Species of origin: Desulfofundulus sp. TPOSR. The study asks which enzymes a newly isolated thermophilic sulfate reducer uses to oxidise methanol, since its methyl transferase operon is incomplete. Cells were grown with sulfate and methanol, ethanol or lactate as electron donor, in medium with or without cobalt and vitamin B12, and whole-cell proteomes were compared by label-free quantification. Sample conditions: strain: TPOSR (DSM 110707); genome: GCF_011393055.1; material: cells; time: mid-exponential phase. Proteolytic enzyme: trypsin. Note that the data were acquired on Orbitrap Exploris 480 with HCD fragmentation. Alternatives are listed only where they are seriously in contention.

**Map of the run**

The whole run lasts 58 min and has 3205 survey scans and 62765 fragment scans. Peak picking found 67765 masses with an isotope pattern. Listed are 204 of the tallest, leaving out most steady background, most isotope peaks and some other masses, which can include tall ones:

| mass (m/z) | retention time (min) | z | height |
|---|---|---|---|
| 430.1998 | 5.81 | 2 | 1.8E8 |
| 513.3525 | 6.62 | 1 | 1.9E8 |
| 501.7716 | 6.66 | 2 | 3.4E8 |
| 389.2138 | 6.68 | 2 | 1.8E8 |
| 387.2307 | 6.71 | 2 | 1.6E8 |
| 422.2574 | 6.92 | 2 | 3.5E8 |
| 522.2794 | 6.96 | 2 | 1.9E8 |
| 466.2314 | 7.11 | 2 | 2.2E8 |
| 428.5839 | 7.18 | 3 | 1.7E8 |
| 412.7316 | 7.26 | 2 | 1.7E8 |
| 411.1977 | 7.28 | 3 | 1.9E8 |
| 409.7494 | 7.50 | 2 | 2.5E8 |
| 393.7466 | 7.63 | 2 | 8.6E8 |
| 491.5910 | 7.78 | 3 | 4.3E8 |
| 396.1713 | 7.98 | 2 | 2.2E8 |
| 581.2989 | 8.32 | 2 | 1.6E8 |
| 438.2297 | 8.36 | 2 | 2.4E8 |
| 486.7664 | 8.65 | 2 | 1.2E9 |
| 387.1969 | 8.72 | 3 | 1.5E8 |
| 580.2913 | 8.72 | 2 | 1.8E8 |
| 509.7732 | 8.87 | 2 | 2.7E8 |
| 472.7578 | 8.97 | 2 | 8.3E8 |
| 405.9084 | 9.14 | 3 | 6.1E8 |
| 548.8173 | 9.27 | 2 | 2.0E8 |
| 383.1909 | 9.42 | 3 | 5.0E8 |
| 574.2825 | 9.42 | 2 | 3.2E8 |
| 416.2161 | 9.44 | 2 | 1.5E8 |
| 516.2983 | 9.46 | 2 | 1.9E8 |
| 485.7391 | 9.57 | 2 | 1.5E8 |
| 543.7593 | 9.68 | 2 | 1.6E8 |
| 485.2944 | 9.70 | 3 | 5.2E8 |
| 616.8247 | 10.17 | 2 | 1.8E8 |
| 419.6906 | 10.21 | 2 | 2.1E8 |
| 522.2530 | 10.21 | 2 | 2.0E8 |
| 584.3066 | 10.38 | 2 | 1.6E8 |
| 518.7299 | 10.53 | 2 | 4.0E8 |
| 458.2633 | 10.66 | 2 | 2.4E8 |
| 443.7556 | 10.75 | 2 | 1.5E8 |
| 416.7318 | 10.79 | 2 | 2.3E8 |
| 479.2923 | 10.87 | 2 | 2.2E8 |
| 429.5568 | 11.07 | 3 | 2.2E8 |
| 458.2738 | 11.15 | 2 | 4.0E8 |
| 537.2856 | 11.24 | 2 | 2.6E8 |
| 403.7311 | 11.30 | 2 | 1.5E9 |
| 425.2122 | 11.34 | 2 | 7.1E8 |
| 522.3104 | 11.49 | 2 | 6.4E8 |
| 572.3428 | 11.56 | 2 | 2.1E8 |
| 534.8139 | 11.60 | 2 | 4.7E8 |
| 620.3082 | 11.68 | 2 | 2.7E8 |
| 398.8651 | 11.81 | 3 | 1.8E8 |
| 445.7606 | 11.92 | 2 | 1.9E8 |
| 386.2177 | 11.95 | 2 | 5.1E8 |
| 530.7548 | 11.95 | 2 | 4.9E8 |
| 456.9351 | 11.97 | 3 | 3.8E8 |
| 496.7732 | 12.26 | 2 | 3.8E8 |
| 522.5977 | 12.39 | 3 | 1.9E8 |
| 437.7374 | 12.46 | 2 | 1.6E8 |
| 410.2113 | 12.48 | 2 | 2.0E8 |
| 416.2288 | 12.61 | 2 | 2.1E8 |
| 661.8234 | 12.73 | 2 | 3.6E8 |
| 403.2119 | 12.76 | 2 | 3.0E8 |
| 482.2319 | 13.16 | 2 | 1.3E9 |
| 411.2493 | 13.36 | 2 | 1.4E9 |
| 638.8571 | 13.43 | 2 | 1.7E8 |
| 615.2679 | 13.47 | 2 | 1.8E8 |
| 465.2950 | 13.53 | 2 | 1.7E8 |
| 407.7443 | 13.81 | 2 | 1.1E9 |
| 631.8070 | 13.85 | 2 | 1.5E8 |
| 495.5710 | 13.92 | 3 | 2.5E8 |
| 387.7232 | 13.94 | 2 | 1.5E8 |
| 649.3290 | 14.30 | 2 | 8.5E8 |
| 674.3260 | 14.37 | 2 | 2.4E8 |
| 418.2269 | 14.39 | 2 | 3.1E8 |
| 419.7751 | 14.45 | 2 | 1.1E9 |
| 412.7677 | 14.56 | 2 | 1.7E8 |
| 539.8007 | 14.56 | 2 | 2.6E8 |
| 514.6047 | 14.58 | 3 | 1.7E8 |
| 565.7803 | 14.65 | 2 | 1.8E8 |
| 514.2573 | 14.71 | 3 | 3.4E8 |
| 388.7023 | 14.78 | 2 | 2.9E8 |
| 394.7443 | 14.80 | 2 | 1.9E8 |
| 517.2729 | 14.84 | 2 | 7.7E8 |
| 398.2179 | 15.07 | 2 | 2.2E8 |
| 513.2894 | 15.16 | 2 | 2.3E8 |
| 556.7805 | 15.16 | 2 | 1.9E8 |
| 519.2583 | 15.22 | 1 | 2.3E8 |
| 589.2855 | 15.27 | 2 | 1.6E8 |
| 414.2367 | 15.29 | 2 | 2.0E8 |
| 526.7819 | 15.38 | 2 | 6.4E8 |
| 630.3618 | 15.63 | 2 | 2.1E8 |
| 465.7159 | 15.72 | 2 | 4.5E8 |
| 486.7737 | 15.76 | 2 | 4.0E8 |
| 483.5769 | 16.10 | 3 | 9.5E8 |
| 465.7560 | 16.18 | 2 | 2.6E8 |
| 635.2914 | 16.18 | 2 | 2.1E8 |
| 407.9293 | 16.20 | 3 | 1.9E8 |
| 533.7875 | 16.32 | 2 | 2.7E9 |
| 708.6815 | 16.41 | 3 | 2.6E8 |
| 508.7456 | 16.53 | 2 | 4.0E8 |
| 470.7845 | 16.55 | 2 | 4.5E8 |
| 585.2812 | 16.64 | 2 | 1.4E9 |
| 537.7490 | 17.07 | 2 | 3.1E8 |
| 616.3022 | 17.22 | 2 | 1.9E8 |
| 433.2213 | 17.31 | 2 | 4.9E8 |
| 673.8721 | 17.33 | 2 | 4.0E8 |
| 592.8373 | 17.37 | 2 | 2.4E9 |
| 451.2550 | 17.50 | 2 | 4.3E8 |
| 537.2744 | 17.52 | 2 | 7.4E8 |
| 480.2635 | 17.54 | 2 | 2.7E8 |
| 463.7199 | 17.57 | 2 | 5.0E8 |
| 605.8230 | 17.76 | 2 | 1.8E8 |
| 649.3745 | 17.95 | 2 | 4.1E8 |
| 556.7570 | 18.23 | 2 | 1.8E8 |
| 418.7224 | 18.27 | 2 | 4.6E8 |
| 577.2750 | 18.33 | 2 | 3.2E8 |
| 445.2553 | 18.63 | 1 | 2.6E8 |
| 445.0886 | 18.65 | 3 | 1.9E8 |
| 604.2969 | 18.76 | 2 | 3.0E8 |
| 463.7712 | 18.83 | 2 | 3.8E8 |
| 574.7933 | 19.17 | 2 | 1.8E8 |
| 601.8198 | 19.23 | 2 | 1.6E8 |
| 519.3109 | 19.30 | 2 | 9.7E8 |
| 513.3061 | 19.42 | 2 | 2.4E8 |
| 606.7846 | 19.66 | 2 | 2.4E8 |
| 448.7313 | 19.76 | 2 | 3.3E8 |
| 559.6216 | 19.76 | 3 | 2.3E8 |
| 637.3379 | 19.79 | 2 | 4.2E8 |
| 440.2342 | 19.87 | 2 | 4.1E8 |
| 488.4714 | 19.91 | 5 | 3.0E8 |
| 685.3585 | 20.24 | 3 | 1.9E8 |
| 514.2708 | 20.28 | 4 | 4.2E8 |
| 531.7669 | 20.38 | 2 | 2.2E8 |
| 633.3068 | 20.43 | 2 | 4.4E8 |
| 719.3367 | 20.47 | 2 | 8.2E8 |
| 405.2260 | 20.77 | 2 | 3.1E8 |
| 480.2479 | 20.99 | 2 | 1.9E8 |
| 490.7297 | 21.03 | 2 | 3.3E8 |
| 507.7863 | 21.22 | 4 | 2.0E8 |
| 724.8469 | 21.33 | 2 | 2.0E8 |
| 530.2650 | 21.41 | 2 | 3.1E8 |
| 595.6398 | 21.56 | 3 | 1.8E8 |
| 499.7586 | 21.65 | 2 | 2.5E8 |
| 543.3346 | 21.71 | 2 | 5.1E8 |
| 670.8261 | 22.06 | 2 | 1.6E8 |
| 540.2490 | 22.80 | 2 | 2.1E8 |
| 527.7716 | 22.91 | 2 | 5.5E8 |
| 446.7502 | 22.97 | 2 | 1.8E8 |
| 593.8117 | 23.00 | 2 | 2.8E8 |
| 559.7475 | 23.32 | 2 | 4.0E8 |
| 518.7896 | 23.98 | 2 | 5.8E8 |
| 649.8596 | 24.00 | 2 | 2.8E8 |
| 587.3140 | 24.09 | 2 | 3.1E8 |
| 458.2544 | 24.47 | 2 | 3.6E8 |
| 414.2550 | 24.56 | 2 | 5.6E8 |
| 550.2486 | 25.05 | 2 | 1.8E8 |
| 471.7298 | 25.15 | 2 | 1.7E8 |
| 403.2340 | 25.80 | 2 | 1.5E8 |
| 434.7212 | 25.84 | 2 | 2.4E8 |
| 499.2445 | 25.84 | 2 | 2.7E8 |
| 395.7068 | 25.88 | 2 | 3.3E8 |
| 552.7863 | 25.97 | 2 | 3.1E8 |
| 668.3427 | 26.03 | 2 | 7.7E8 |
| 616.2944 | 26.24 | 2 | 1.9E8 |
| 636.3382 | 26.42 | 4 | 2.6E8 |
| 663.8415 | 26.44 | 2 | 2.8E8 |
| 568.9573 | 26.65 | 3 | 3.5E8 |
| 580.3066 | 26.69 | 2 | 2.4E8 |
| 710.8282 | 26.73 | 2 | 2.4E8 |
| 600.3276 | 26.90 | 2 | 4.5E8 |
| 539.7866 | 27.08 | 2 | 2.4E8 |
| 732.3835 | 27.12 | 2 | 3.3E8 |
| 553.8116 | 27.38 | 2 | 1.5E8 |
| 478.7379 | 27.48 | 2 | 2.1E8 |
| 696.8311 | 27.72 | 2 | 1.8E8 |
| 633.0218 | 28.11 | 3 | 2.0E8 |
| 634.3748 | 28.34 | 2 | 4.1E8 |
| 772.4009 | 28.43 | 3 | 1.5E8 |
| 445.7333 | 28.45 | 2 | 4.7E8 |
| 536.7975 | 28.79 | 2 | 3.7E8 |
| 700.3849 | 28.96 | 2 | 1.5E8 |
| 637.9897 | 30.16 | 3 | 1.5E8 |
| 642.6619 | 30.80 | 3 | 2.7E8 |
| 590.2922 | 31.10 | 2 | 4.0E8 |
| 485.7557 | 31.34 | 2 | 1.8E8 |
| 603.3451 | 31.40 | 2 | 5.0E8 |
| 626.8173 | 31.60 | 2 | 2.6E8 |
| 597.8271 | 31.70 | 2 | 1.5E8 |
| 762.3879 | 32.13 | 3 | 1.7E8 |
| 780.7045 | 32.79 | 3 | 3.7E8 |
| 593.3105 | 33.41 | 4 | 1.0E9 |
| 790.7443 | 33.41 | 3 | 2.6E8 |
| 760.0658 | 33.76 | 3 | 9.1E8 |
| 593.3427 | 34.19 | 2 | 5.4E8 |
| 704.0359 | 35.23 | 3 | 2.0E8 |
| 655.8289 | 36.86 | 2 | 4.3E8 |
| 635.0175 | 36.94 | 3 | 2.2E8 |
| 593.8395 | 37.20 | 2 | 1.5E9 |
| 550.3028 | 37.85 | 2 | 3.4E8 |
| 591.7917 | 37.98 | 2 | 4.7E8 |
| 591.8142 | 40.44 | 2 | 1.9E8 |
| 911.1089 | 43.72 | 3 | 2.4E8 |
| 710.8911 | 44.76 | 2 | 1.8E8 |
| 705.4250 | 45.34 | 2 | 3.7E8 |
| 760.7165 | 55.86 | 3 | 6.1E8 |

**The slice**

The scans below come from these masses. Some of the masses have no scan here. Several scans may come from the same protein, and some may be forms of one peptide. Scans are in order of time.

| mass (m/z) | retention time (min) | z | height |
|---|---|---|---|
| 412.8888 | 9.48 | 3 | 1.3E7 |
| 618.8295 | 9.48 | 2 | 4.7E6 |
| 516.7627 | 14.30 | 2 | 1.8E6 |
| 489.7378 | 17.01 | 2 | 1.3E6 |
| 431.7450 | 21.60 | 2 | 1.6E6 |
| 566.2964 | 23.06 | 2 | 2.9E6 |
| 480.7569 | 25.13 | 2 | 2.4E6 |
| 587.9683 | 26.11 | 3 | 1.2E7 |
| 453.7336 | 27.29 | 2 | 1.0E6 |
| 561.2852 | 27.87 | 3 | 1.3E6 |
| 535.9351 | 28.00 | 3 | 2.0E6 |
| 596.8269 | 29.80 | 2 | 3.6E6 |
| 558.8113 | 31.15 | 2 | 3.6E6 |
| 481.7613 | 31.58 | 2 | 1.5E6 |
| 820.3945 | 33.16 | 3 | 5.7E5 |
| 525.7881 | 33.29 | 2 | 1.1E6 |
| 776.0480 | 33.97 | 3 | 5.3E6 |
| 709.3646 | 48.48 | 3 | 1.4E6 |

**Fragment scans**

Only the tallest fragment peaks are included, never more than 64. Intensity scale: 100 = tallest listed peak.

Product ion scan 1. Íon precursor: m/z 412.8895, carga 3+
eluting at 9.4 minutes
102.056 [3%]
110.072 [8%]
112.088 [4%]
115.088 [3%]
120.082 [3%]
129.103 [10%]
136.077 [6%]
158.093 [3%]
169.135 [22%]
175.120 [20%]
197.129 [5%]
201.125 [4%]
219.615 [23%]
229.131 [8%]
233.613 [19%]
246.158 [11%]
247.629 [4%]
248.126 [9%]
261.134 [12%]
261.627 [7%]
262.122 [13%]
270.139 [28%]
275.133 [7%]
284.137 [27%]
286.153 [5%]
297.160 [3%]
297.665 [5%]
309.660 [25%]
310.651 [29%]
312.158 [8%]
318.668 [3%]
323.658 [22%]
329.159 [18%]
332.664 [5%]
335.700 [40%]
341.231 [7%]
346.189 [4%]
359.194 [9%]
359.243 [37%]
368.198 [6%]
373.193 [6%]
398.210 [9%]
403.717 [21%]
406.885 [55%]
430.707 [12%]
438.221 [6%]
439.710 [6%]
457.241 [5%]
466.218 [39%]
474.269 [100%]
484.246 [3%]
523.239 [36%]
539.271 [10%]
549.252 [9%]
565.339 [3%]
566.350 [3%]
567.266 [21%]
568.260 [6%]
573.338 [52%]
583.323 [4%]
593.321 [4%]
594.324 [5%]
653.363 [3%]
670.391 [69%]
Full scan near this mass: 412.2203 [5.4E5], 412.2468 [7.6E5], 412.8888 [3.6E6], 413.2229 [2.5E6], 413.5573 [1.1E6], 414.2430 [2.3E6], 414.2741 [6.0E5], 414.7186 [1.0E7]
Matched peaks:
mz,ion
175.12,y1 +R
246.16,y2 +A
359.24,y3 +I
474.27,y4 +D
573.34,y5 +V
670.39,y6 +P
335.70,y6++
329.16,b3 +GDR
466.22,b4 +H
233.61,b4++
567.27,b5 +T
284.14,b5++
332.66,b6++ +P
439.71,b8++ +VD
158.09,y1-NH3
229.13,y2-NH3
341.23,y3-H2O
457.24,y4-NH3
653.36,y6-NH3
549.25,b5-H2O
275.13,b5-H2O++
323.66,b6-H2O++
373.19,b7-H2O++
430.71,b8-H2O++
438.22,a4
539.27,a5
406.89,precursor-H2O+++
169.14,PV-CO internal
197.13,PV internal
312.16,PVD internal
110.07,imm H
112.09,imm R-NH3
Proposed peptide: GDRHTPVDIAR
Chance of being right: 0.99

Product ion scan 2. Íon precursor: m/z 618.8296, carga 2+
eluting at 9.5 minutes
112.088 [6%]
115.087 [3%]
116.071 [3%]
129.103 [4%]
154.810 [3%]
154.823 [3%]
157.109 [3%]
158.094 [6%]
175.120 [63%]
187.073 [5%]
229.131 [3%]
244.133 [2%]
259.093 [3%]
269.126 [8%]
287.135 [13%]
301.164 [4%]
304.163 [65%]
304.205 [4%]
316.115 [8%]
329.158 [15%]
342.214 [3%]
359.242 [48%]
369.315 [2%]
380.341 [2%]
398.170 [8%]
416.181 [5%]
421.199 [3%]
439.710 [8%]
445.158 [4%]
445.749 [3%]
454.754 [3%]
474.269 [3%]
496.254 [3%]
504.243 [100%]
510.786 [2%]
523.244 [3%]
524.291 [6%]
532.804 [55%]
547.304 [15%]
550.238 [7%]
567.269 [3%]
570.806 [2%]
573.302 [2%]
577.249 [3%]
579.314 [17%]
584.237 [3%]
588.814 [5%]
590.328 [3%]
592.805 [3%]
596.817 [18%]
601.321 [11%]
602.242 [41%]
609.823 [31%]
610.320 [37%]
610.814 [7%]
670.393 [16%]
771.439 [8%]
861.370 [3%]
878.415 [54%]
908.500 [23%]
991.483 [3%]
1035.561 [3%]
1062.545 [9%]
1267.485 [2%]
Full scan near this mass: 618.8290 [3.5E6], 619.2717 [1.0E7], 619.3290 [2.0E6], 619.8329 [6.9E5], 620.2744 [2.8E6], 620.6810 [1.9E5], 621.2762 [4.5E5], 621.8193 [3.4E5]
The same neutral mass as scan 1, in a different charge state and at about the same time. The peaks in common include scan 1's b3, b5, b8++, y1, y3, y4 and y6.
Matched peaks:
mz,ion
175.12,y1 +R
359.24,y3 +IA
474.27,y4 +D
670.39,y6 +PV
771.44,y7 +T
908.50,y8 +H
454.75,y8++
532.80,y9++ +R
329.16,b3 +GDR
567.27,b5 +HT
878.42,b8 +PVD
439.71,b8++
496.25,b9++ +I
1062.55,b10 +A
157.11,y1-H2O
158.09,y1-NH3
229.13,y2-NH3
342.21,y3-NH3
445.75,y8-H2O++
524.29,y9-NH3++
550.24,b5-NH3
301.16,a3
609.82,precursor-H2O++
610.32,precursor-NH3++
112.09,imm R-NH3
Proposed peptide: GDRHTPVDIAR
Chance of being right: 0.99

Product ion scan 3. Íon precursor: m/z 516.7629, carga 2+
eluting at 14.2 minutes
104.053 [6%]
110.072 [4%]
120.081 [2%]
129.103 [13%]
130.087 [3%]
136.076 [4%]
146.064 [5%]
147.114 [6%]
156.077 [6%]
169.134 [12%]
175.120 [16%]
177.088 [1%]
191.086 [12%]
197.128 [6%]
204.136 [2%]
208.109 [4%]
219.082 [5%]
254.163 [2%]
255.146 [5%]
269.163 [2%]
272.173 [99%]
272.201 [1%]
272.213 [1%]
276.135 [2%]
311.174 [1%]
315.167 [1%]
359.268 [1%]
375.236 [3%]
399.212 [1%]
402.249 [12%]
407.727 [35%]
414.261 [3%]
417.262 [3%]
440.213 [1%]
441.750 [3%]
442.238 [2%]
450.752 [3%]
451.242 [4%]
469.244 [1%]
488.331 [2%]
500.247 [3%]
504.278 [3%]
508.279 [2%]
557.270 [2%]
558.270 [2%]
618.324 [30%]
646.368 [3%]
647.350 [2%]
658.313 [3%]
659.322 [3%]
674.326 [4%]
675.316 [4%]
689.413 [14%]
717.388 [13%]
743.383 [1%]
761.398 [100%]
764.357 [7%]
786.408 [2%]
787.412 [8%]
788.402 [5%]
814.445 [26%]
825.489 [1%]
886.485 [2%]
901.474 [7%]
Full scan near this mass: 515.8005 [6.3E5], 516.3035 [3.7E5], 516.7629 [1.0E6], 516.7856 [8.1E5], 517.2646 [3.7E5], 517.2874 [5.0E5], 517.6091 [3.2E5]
Matched peaks:
mz,ion
175.12,y1 +R
375.24,y3 +VT
504.28,y4 +E
618.32,y5 +N
717.39,y6 +V
814.45,y7 +P
407.73,y7++
901.47,y8 +S
451.24,y8++
219.08,b2 +MS
399.21,y7-NH3++
442.24,y8-H2O++
191.09,a2
311.17,PVN internal
440.21,PVNE internal
104.05,imm M
Proposed peptide: MSPVNEVTR
Chance of being right: 0.99

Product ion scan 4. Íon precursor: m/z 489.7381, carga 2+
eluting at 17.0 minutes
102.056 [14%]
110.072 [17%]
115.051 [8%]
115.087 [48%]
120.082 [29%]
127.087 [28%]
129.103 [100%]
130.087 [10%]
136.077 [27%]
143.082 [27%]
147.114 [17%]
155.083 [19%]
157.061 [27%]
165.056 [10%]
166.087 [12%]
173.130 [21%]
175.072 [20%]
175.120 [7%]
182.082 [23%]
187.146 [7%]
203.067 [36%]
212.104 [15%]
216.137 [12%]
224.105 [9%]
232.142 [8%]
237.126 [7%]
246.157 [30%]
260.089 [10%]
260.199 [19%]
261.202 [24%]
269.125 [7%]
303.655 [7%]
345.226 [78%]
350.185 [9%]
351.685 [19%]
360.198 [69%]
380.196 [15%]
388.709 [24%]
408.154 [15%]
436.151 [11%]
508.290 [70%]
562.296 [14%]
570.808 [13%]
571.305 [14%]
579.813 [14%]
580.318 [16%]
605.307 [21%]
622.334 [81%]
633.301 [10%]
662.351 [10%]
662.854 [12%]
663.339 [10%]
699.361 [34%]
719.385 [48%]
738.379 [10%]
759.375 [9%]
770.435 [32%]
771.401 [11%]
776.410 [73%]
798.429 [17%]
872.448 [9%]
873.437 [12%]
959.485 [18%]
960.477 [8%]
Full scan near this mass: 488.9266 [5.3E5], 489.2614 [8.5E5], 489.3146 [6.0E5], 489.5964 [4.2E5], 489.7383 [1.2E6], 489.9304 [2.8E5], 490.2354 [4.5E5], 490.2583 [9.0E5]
Matched peaks:
mz,ion
345.23,y3 +GRL
508.29,y4 +Y
622.33,y5 +N
719.39,y6 +P
360.20,y6++
776.41,y7 +G
388.71,y7++
203.07,b2 +SD
260.09,b3 +G
605.31,y5-NH3
351.69,y6-NH3++
759.38,y7-NH3
380.20,y7-NH3++
175.07,a2
127.09,GP-CO internal
155.08,GP internal
212.10,PN internal
269.13,GPN internal
136.08,imm Y
Proposed peptide: SDGPNYGRL
Chance of being right: 0.99

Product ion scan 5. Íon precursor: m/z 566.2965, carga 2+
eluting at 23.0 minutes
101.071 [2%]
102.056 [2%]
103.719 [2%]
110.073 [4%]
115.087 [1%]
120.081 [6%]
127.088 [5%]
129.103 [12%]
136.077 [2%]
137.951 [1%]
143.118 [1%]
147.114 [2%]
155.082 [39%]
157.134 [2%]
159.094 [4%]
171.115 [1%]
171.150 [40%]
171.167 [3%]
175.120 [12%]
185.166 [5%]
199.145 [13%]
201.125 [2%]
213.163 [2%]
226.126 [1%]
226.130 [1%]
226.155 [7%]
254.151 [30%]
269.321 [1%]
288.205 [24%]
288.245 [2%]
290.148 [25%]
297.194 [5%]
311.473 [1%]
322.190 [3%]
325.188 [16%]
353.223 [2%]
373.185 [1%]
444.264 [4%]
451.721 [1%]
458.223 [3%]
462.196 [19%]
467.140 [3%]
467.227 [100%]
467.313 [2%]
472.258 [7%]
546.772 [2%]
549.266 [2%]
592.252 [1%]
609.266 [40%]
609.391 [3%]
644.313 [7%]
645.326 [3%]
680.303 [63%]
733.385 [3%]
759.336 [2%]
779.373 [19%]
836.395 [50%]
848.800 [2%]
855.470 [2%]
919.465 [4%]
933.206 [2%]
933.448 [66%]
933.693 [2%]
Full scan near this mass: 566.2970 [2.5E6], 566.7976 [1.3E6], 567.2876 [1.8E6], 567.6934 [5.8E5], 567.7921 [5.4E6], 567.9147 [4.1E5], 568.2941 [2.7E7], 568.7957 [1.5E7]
Matched peaks:
mz,ion
175.12,y1 +R
290.15,y2 +D
462.20,y4 +GD
609.27,y5 +F
680.30,y6 +A
779.37,y7 +V
836.40,y8 +G
933.45,y9 +P
467.23,y9++
199.15,b2 +VV
353.22,b4 +PG
458.22,y9-H2O++
171.15,a2
127.09,PG-CO internal
143.12,VA-CO internal
155.08,PG internal
171.12,VA internal
254.15,VPG internal
325.19,PGVA internal
472.26,PGVAF internal
120.08,imm F
Proposed peptide: VVPGVAFGDDR
Chance of being right: 0.99

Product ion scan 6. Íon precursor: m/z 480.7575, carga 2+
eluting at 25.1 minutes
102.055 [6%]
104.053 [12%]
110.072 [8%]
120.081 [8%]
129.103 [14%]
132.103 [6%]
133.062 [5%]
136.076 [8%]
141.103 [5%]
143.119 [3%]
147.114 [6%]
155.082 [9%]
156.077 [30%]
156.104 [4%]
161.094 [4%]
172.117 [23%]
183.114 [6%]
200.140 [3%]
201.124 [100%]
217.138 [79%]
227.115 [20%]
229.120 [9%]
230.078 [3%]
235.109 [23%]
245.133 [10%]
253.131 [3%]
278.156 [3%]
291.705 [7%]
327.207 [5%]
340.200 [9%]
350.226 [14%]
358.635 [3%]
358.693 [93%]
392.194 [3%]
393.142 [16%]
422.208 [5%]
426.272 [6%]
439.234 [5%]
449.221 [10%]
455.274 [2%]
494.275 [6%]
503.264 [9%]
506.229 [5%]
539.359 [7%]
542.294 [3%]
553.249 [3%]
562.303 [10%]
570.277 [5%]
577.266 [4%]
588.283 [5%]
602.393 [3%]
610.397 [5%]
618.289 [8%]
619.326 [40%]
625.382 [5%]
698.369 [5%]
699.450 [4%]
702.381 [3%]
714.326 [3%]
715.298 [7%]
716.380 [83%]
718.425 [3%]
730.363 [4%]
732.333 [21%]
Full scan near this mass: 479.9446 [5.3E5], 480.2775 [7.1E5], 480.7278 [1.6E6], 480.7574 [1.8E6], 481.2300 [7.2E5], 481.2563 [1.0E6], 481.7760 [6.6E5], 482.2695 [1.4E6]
Matched peaks:
mz,ion
147.11,y1 +K
278.16,y2 +M
392.19,y3 +N
449.22,y4 +G
562.30,y5 +L
619.33,y6 +G
716.38,y7 +P
358.69,y7++
245.13,b2 +MI
129.10,y1-H2O
217.14,a2
155.08,PG internal
439.23,PGLGN internal
570.28,PGLGNM internal
104.05,imm M
Proposed peptide: MIPGLGNMK
Chance of being right: 0.99

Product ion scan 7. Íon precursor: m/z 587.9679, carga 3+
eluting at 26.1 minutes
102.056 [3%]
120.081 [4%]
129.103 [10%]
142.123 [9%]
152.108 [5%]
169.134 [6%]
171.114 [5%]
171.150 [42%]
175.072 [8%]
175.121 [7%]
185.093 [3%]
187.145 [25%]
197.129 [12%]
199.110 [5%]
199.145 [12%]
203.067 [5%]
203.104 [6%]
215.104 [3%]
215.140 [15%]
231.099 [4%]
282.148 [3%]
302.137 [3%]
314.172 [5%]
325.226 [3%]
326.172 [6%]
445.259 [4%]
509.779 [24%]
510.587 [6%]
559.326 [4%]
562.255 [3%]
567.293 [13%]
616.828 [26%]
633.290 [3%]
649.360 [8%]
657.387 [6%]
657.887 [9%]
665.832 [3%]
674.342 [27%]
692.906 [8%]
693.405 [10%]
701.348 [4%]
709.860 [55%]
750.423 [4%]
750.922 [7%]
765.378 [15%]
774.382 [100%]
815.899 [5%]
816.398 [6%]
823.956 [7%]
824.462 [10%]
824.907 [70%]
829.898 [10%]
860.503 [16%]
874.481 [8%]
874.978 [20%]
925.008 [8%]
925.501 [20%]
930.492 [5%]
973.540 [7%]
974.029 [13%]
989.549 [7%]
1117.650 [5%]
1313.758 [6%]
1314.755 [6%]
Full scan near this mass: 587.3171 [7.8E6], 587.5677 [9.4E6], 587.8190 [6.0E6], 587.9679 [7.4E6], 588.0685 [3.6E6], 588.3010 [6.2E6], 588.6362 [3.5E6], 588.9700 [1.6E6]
Matched peaks:
mz,ion
175.12,y1 +R
445.26,y7++
509.78,y8++ +E
567.29,y9++ +D
616.83,y10++ +V
674.34,y11++ +D
709.86,y12++ +A
774.38,y13++ +E
824.91,y14++ +T
215.14,b2 +LT
665.83,y11-NH3++
701.35,y12-NH3++
765.38,y13-H2O++
815.90,y14-H2O++
816.40,y14-NH3++
197.13,b2-H2O
326.17,b3-H2O
187.15,a2
203.10,TE-CO internal
215.10,DV internal
231.10,TE internal
302.14,TEA internal
102.06,imm E
Proposed peptide: LTEADVDEAMKEVRR
Chance of being right: 0.99

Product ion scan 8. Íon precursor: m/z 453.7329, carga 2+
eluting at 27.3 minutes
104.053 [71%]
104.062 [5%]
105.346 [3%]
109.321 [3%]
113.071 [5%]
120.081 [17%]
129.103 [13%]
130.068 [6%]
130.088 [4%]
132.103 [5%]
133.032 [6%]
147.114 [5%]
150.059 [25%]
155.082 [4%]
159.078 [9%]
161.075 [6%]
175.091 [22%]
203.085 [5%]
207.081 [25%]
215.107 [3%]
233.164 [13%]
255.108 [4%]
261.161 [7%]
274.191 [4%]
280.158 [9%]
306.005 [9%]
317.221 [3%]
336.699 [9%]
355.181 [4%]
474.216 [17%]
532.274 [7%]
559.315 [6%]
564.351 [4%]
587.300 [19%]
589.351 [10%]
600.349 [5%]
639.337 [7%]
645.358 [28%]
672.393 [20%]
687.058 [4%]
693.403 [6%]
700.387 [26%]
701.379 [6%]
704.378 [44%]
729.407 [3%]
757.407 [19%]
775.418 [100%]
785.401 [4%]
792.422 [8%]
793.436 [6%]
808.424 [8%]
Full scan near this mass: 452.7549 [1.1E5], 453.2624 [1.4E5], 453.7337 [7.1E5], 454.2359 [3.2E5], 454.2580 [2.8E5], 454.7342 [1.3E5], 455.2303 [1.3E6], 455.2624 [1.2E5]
Matched peaks:
mz,ion
150.06,y1 +M
207.08,y2 +G
589.35,y5 +RIL
704.38,y6 +D
775.42,y7 +A
203.09,b2 +MA
474.22,b4 +DR
587.30,b5 +I
700.39,b6 +L
757.41,b7 +G
175.09,a2
672.39,a6
729.41,a7
104.05,imm M
Proposed peptide: MADRILGM
Chance of being right: 0.99

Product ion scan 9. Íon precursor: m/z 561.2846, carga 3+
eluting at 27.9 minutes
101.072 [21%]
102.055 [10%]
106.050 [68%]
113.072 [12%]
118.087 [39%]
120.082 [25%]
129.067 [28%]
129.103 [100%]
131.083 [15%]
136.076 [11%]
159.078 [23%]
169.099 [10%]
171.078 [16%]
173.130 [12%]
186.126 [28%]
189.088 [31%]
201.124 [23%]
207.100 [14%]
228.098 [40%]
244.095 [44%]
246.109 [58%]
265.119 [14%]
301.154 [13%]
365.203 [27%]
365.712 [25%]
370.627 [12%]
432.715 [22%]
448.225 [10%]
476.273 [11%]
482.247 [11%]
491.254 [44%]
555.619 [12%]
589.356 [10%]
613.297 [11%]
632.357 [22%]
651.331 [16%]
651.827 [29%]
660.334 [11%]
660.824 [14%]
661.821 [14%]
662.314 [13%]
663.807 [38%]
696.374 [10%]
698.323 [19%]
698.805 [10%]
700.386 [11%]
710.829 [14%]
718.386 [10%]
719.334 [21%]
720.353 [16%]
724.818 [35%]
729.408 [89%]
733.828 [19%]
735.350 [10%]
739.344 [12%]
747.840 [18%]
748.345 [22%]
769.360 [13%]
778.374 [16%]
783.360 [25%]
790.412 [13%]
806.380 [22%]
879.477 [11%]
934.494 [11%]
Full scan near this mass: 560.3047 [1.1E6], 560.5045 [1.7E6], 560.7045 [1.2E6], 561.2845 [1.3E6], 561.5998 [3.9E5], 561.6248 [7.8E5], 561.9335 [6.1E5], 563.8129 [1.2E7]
Matched peaks: none
Proposed peptide: unassigned

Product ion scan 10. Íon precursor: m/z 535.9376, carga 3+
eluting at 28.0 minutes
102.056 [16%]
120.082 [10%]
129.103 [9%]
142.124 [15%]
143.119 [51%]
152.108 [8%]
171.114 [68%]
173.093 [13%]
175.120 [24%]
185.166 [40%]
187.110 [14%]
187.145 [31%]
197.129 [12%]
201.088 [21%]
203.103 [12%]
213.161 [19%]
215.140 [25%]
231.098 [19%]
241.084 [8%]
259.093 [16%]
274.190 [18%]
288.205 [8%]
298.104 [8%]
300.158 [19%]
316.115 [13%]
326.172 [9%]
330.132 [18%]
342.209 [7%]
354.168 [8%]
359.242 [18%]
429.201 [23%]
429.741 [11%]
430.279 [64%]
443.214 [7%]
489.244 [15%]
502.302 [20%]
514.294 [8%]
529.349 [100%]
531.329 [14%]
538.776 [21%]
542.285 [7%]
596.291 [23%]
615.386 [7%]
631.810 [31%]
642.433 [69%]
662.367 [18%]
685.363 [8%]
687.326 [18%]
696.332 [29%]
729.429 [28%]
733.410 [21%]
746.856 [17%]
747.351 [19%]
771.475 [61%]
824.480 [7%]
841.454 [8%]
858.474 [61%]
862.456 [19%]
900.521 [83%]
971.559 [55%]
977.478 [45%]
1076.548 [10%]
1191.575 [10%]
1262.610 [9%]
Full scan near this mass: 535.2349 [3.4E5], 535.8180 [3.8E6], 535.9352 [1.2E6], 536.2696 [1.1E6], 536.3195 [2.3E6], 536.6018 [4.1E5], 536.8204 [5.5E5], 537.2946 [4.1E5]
Against scan 7, the neutral mass is about 156.09 Da lighter. Recurring here: that scan's b2 and y1. Shifted by that mass, divided by the ion's charge: that scan's y9++ to 489.24 (y8++ here), y10++ to 538.78 (y9++ here), y11++ to 596.29 (y10++ here), y12++ to 631.81 (y11++ here), y13++ to 696.33 (y12++ here).
Matched peaks:
mz,ion
175.12,y1 +R
274.19,y2 +V
531.33,y4 +KE
662.37,y5 +M
733.41,y6 +A
862.46,y7 +E
977.48,y8 +D
489.24,y8++
1076.55,y9 +V
538.78,y9++
1191.58,y10 +D
596.29,y10++
1262.61,y11 +A
631.81,y11++
696.33,y12++ +E
746.86,y13++ +T
215.14,b2 +LT
687.33,y12-H2O++
197.13,b2-H2O
326.17,b3-H2O
187.15,a2
298.10,EAD-H2O internal
316.12,EAD internal
330.13,DVD internal
102.06,imm E
747.35,y13++ iso1
Proposed peptide: LTEADVDEAMKEVR
Chance of being right: 0.90

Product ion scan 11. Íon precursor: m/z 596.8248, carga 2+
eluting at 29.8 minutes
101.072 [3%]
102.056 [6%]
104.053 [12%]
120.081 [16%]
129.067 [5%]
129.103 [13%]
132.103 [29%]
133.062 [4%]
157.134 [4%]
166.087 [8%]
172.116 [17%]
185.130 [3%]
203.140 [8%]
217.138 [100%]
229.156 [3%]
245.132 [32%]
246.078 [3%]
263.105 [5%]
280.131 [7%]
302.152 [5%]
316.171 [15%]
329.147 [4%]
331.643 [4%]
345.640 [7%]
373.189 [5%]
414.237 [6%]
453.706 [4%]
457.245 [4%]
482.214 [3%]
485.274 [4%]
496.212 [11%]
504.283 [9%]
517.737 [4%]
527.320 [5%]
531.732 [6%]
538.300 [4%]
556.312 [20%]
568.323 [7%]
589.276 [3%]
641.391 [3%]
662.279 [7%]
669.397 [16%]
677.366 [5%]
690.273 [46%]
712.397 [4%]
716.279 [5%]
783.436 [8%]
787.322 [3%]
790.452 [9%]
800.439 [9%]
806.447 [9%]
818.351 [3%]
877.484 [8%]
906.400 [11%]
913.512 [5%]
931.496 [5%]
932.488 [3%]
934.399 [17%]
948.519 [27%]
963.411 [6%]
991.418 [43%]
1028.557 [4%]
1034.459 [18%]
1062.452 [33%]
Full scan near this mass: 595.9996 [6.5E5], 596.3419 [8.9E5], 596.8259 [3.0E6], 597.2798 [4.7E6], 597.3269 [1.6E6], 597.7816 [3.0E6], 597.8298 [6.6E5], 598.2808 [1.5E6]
Matched peaks:
mz,ion
166.09,y1 +F
280.13,y2 +N
806.45,y7
877.48,y8 +A
948.52,y9 +A
245.13,b2 +MI
316.17,b3 +A
800.44,b8
913.51,b9 +I
263.11,y2-NH3
931.50,y9-NH3
217.14,a2
329.15,AAGE internal
414.24,GEKV internal
102.06,imm E
104.05,imm M
120.08,imm F
Proposed peptide: MIAAGEKVINF
Chance of being right: 0.99

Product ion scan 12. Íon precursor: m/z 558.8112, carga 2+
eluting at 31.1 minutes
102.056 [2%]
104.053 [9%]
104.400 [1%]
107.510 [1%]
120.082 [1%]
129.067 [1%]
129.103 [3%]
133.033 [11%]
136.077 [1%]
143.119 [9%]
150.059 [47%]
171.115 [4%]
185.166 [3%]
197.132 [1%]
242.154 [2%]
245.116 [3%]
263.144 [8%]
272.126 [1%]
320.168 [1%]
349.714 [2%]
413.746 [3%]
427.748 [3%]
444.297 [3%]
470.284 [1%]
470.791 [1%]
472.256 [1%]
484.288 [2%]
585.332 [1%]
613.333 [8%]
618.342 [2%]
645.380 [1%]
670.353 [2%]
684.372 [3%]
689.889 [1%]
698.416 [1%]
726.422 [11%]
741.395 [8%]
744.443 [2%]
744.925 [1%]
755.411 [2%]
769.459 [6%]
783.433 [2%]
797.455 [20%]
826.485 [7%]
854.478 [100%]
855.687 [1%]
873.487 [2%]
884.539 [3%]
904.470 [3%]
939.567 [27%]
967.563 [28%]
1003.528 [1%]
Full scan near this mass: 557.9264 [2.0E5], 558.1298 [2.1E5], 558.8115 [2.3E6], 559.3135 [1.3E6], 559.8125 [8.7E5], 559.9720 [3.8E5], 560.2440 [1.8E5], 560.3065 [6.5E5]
Matched peaks:
mz,ion
150.06,y1 +M
263.14,y2 +L
320.17,y3 +G
904.47,y8
1003.53,y9 +V
484.29,b4
613.33,b5 +E
726.42,b6 +L
797.46,b7 +A
854.48,b8 +G
427.75,b8++
967.56,b9 +L
185.17,a2
769.46,a7
826.49,a8
939.57,a9
129.07,AG internal
143.12,GL-CO internal
171.12,GL internal
102.06,imm E
104.05,imm M
Proposed peptide: IVRDELAGLM
Chance of being right: 0.99

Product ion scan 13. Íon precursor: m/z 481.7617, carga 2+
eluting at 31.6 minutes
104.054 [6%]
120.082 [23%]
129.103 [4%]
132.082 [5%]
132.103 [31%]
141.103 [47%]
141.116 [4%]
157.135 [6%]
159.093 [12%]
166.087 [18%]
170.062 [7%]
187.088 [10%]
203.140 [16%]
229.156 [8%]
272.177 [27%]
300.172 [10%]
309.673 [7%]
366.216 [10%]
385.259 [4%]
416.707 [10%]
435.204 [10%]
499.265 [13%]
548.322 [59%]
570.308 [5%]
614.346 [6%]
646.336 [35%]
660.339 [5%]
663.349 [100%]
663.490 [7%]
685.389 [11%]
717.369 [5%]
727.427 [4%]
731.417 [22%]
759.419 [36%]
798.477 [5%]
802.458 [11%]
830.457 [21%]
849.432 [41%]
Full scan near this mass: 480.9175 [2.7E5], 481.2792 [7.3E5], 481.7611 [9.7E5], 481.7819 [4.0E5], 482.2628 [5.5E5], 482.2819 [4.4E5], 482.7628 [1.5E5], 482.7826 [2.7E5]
Matched peaks:
mz,ion
132.10,y1 +L
229.16,y2 +P
385.26,y3 +R
548.32,y4 +Y
663.35,y5 +D
849.43,y6 +W
300.17,b2 +LW
416.71,y6-NH3++
272.18,a2
435.20,DYR internal
159.09,imm W
Proposed peptide: LWDYRPL
Chance of being right: 0.99

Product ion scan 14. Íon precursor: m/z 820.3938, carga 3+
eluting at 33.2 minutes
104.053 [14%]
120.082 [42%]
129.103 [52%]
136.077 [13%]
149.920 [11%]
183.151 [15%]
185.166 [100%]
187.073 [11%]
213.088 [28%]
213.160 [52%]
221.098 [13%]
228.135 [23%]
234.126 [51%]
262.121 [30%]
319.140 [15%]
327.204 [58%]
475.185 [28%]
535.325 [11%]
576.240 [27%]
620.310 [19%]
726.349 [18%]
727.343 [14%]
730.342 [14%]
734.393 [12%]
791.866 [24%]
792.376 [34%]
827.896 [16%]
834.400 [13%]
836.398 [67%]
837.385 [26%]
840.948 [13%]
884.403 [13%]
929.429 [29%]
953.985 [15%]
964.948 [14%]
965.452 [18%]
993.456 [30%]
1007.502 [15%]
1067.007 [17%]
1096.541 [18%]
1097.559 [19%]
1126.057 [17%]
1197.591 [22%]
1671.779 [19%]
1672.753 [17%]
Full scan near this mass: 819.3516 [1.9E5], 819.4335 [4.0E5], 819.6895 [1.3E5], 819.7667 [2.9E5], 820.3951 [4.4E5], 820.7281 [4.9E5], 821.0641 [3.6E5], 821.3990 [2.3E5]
Matched peaks:
mz,ion
221.10,y2 +MA
620.31,y6
1096.54,y10
1197.59,y11 +T
730.34,y13++ +FD
1671.78,y15 +PD
836.40,y15++
929.43,y17++ +GE
964.95,y18++ +A
993.46,y19++ +G
1067.01,y20++ +F
213.16,b2 +VI
327.20,b3 +N
185.17,a2
187.07,GE internal
213.09,PD internal
228.14,IN internal
234.13,NF-CO internal
262.12,NF internal
319.14,NFG internal
475.19,PDFD internal
104.05,imm M
120.08,imm F
965.45,y18++ iso1
Proposed peptide: VINFGAGEPDFDTPEHIKEAAMA
Chance of being right: 0.99

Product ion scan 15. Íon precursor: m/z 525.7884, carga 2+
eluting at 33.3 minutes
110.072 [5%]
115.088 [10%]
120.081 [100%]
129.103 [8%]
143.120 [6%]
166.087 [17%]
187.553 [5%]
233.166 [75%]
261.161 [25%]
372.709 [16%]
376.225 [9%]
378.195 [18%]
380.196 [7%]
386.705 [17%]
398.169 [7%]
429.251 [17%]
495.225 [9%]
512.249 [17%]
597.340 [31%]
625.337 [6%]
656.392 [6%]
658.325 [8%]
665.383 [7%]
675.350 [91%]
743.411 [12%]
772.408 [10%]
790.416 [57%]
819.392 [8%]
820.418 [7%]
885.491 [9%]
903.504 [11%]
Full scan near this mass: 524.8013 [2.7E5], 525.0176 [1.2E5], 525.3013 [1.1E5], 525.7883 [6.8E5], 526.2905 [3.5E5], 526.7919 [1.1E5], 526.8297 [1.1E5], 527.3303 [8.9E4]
Matched peaks:
mz,ion
166.09,y1 +F
376.23,y3 +PL
790.42,y7
903.50,y8 +L
261.16,b2 +FL
675.35,b6
772.41,b7 +P
386.71,b7++
885.49,b8 +L
429.25,b4-NH3
658.33,b6-NH3
378.20,b7-NH3++
233.17,a2
120.08,imm F
Proposed peptide: FLGKDNPLF
Chance of being right: 0.98

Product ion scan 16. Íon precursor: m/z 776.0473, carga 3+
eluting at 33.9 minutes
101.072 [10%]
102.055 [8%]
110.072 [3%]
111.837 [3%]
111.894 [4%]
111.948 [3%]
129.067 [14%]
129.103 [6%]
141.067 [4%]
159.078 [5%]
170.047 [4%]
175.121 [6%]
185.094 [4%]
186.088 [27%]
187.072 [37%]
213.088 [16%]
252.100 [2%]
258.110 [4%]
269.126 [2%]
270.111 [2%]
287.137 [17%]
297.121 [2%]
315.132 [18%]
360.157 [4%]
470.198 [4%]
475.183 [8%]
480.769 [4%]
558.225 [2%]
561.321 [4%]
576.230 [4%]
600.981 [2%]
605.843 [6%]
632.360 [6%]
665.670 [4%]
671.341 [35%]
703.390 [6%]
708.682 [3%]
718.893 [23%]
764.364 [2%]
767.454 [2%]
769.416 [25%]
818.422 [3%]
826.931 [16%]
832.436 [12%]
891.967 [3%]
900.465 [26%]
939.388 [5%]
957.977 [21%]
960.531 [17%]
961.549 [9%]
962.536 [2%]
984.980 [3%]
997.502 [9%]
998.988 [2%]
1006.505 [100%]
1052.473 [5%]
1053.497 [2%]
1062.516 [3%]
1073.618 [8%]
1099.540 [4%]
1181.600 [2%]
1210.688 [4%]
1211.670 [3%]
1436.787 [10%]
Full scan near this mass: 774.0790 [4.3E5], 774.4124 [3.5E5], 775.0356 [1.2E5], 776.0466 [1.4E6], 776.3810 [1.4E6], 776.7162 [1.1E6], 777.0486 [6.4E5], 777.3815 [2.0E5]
Matched peaks:
mz,ion
175.12,y1 +R
561.32,y5
632.36,y6 +A
703.39,y7 +A
832.44,y8 +E
960.53,y9 +K
480.77,y9++
1073.62,y10 +I
1210.69,y11 +H
605.84,y11++
1436.79,y13 +PE
718.89,y13++
769.42,y14++ +T
826.93,y15++ +D
900.47,y16++ +F
957.98,y17++ +D
1006.51,y18++ +P
1099.54,y20++ +GE
129.07,b2 +GA
186.09,b3 +G
315.13,b4 +E
818.42,y15-NH3++
997.50,y18-H2O++
1062.52,y19-NH3++
297.12,b4-H2O
101.07,a2
287.14,a4
159.08,GE-CO internal
185.09,PD-CO internal
187.07,GE internal
213.09,PD internal
258.11,AGE internal
360.16,PDF internal
475.18,PDFD internal
576.23,PDFDT internal
102.06,imm E
110.07,imm H
Proposed peptide: GAGEPDFDTPEHIKEAAMAAIR
Chance of being right: 0.99

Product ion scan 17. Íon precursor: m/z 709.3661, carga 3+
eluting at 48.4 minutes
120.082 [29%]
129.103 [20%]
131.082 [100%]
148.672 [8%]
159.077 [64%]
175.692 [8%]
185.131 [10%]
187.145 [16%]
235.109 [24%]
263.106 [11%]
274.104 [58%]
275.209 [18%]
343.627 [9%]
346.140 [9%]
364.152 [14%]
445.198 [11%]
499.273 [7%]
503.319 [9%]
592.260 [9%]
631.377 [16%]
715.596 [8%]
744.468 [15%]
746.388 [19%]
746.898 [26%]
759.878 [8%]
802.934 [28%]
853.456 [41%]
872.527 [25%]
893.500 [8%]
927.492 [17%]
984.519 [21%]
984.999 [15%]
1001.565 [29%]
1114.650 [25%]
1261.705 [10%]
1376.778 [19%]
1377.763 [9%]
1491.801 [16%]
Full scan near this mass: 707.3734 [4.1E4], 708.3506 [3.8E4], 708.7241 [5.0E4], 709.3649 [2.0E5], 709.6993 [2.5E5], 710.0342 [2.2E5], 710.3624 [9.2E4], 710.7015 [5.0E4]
Matched peaks:
mz,ion
275.21,y2 +KK
503.32,y4 +EV
631.38,y5 +Q
744.47,y6 +L
872.53,y7 +Q
1001.57,y8 +E
1114.65,y9 +L
1261.71,y10 +F
746.39,y12++ +DD
802.93,y13++ +L
853.46,y14++ +T
984.52,y16++ +DF
159.08,b2 +SA
274.10,b3 +D
129.10,y1-H2O
131.08,a2
346.14,DFT-H2O internal
364.15,DFT internal
120.08,imm F
Proposed peptide: SADFTLDDFLEQLQEVKK
Chance of being right: 0.99

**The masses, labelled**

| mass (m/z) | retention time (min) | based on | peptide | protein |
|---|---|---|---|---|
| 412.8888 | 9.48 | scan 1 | GDRHTPVDIAR | ffh |
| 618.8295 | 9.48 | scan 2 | GDRHTPVDIAR | ffh |
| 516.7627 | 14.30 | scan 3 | MSPVNEVTR | UPF0182 protein SAMN02745219_00897 (A0A1M6DFG6) |
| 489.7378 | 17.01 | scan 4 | SDGPNYGRL | UPF0182 protein SAMN02745219_00897 (A0A1M6DFG6) |
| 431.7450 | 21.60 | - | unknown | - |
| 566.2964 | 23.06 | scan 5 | VVPGVAFGDDR | Aminotransferase (A0A1M6BQT0) |
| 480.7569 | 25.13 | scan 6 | MIPGLGNMK | ffh |
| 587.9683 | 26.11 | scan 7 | LTEADVDEAMKEVRR | ffh |
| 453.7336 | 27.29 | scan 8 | MADRILGM | ffh |
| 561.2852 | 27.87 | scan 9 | unknown | - |
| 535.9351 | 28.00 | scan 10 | LTEADVDEAMKEVR | ffh |
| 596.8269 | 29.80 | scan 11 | MIAAGEKVINF | Aminotransferase (A0A1M6BQT0) |
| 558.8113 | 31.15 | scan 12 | IVRDELAGLM | ffh |
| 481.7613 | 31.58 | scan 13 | LWDYRPL | UPF0182 protein SAMN02745219_00897 (A0A1M6DFG6) |
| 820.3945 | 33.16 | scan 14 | VINFGAGEPDFDTPEHIKEAAMA | Aminotransferase (A0A1M6BQT0) |
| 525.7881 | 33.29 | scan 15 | FLGKDNPLF | ffh |
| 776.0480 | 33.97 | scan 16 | GAGEPDFDTPEHIKEAAMAAIR | Aminotransferase (A0A1M6BQT0) |
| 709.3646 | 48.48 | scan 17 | SADFTLDDFLEQLQEVKK | ffh |

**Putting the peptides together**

- Scans 1, 2, 6, 7, 8, 10, 12, 15 and 17: 8 peptides of Signal recognition particle protein (ffh, A0A1M6KU80, Desulfofundulus thermosubterraneus). These scans cover residues 14-28, 69-78, 154-164, 281-288, 316-333, 343-351 and 439-447 of its 447 residues.
- Scans 3, 4 and 13: 3 peptides of UPF0182 protein SAMN02745219_00897 (SAMN02745219_00897, A0A1M6DFG6, Desulfofundulus thermosubterraneus). These scans cover residues 365-371, 438-446 and 737-745 of its 912 residues.
- Scans 5, 11, 14 and 16: 4 peptides of Aminotransferase (SAMN02745219_00479, A0A1M6BQT0, Desulfofundulus thermosubterraneus). These scans cover residues 25-57 and 359-369 of its 397 residues.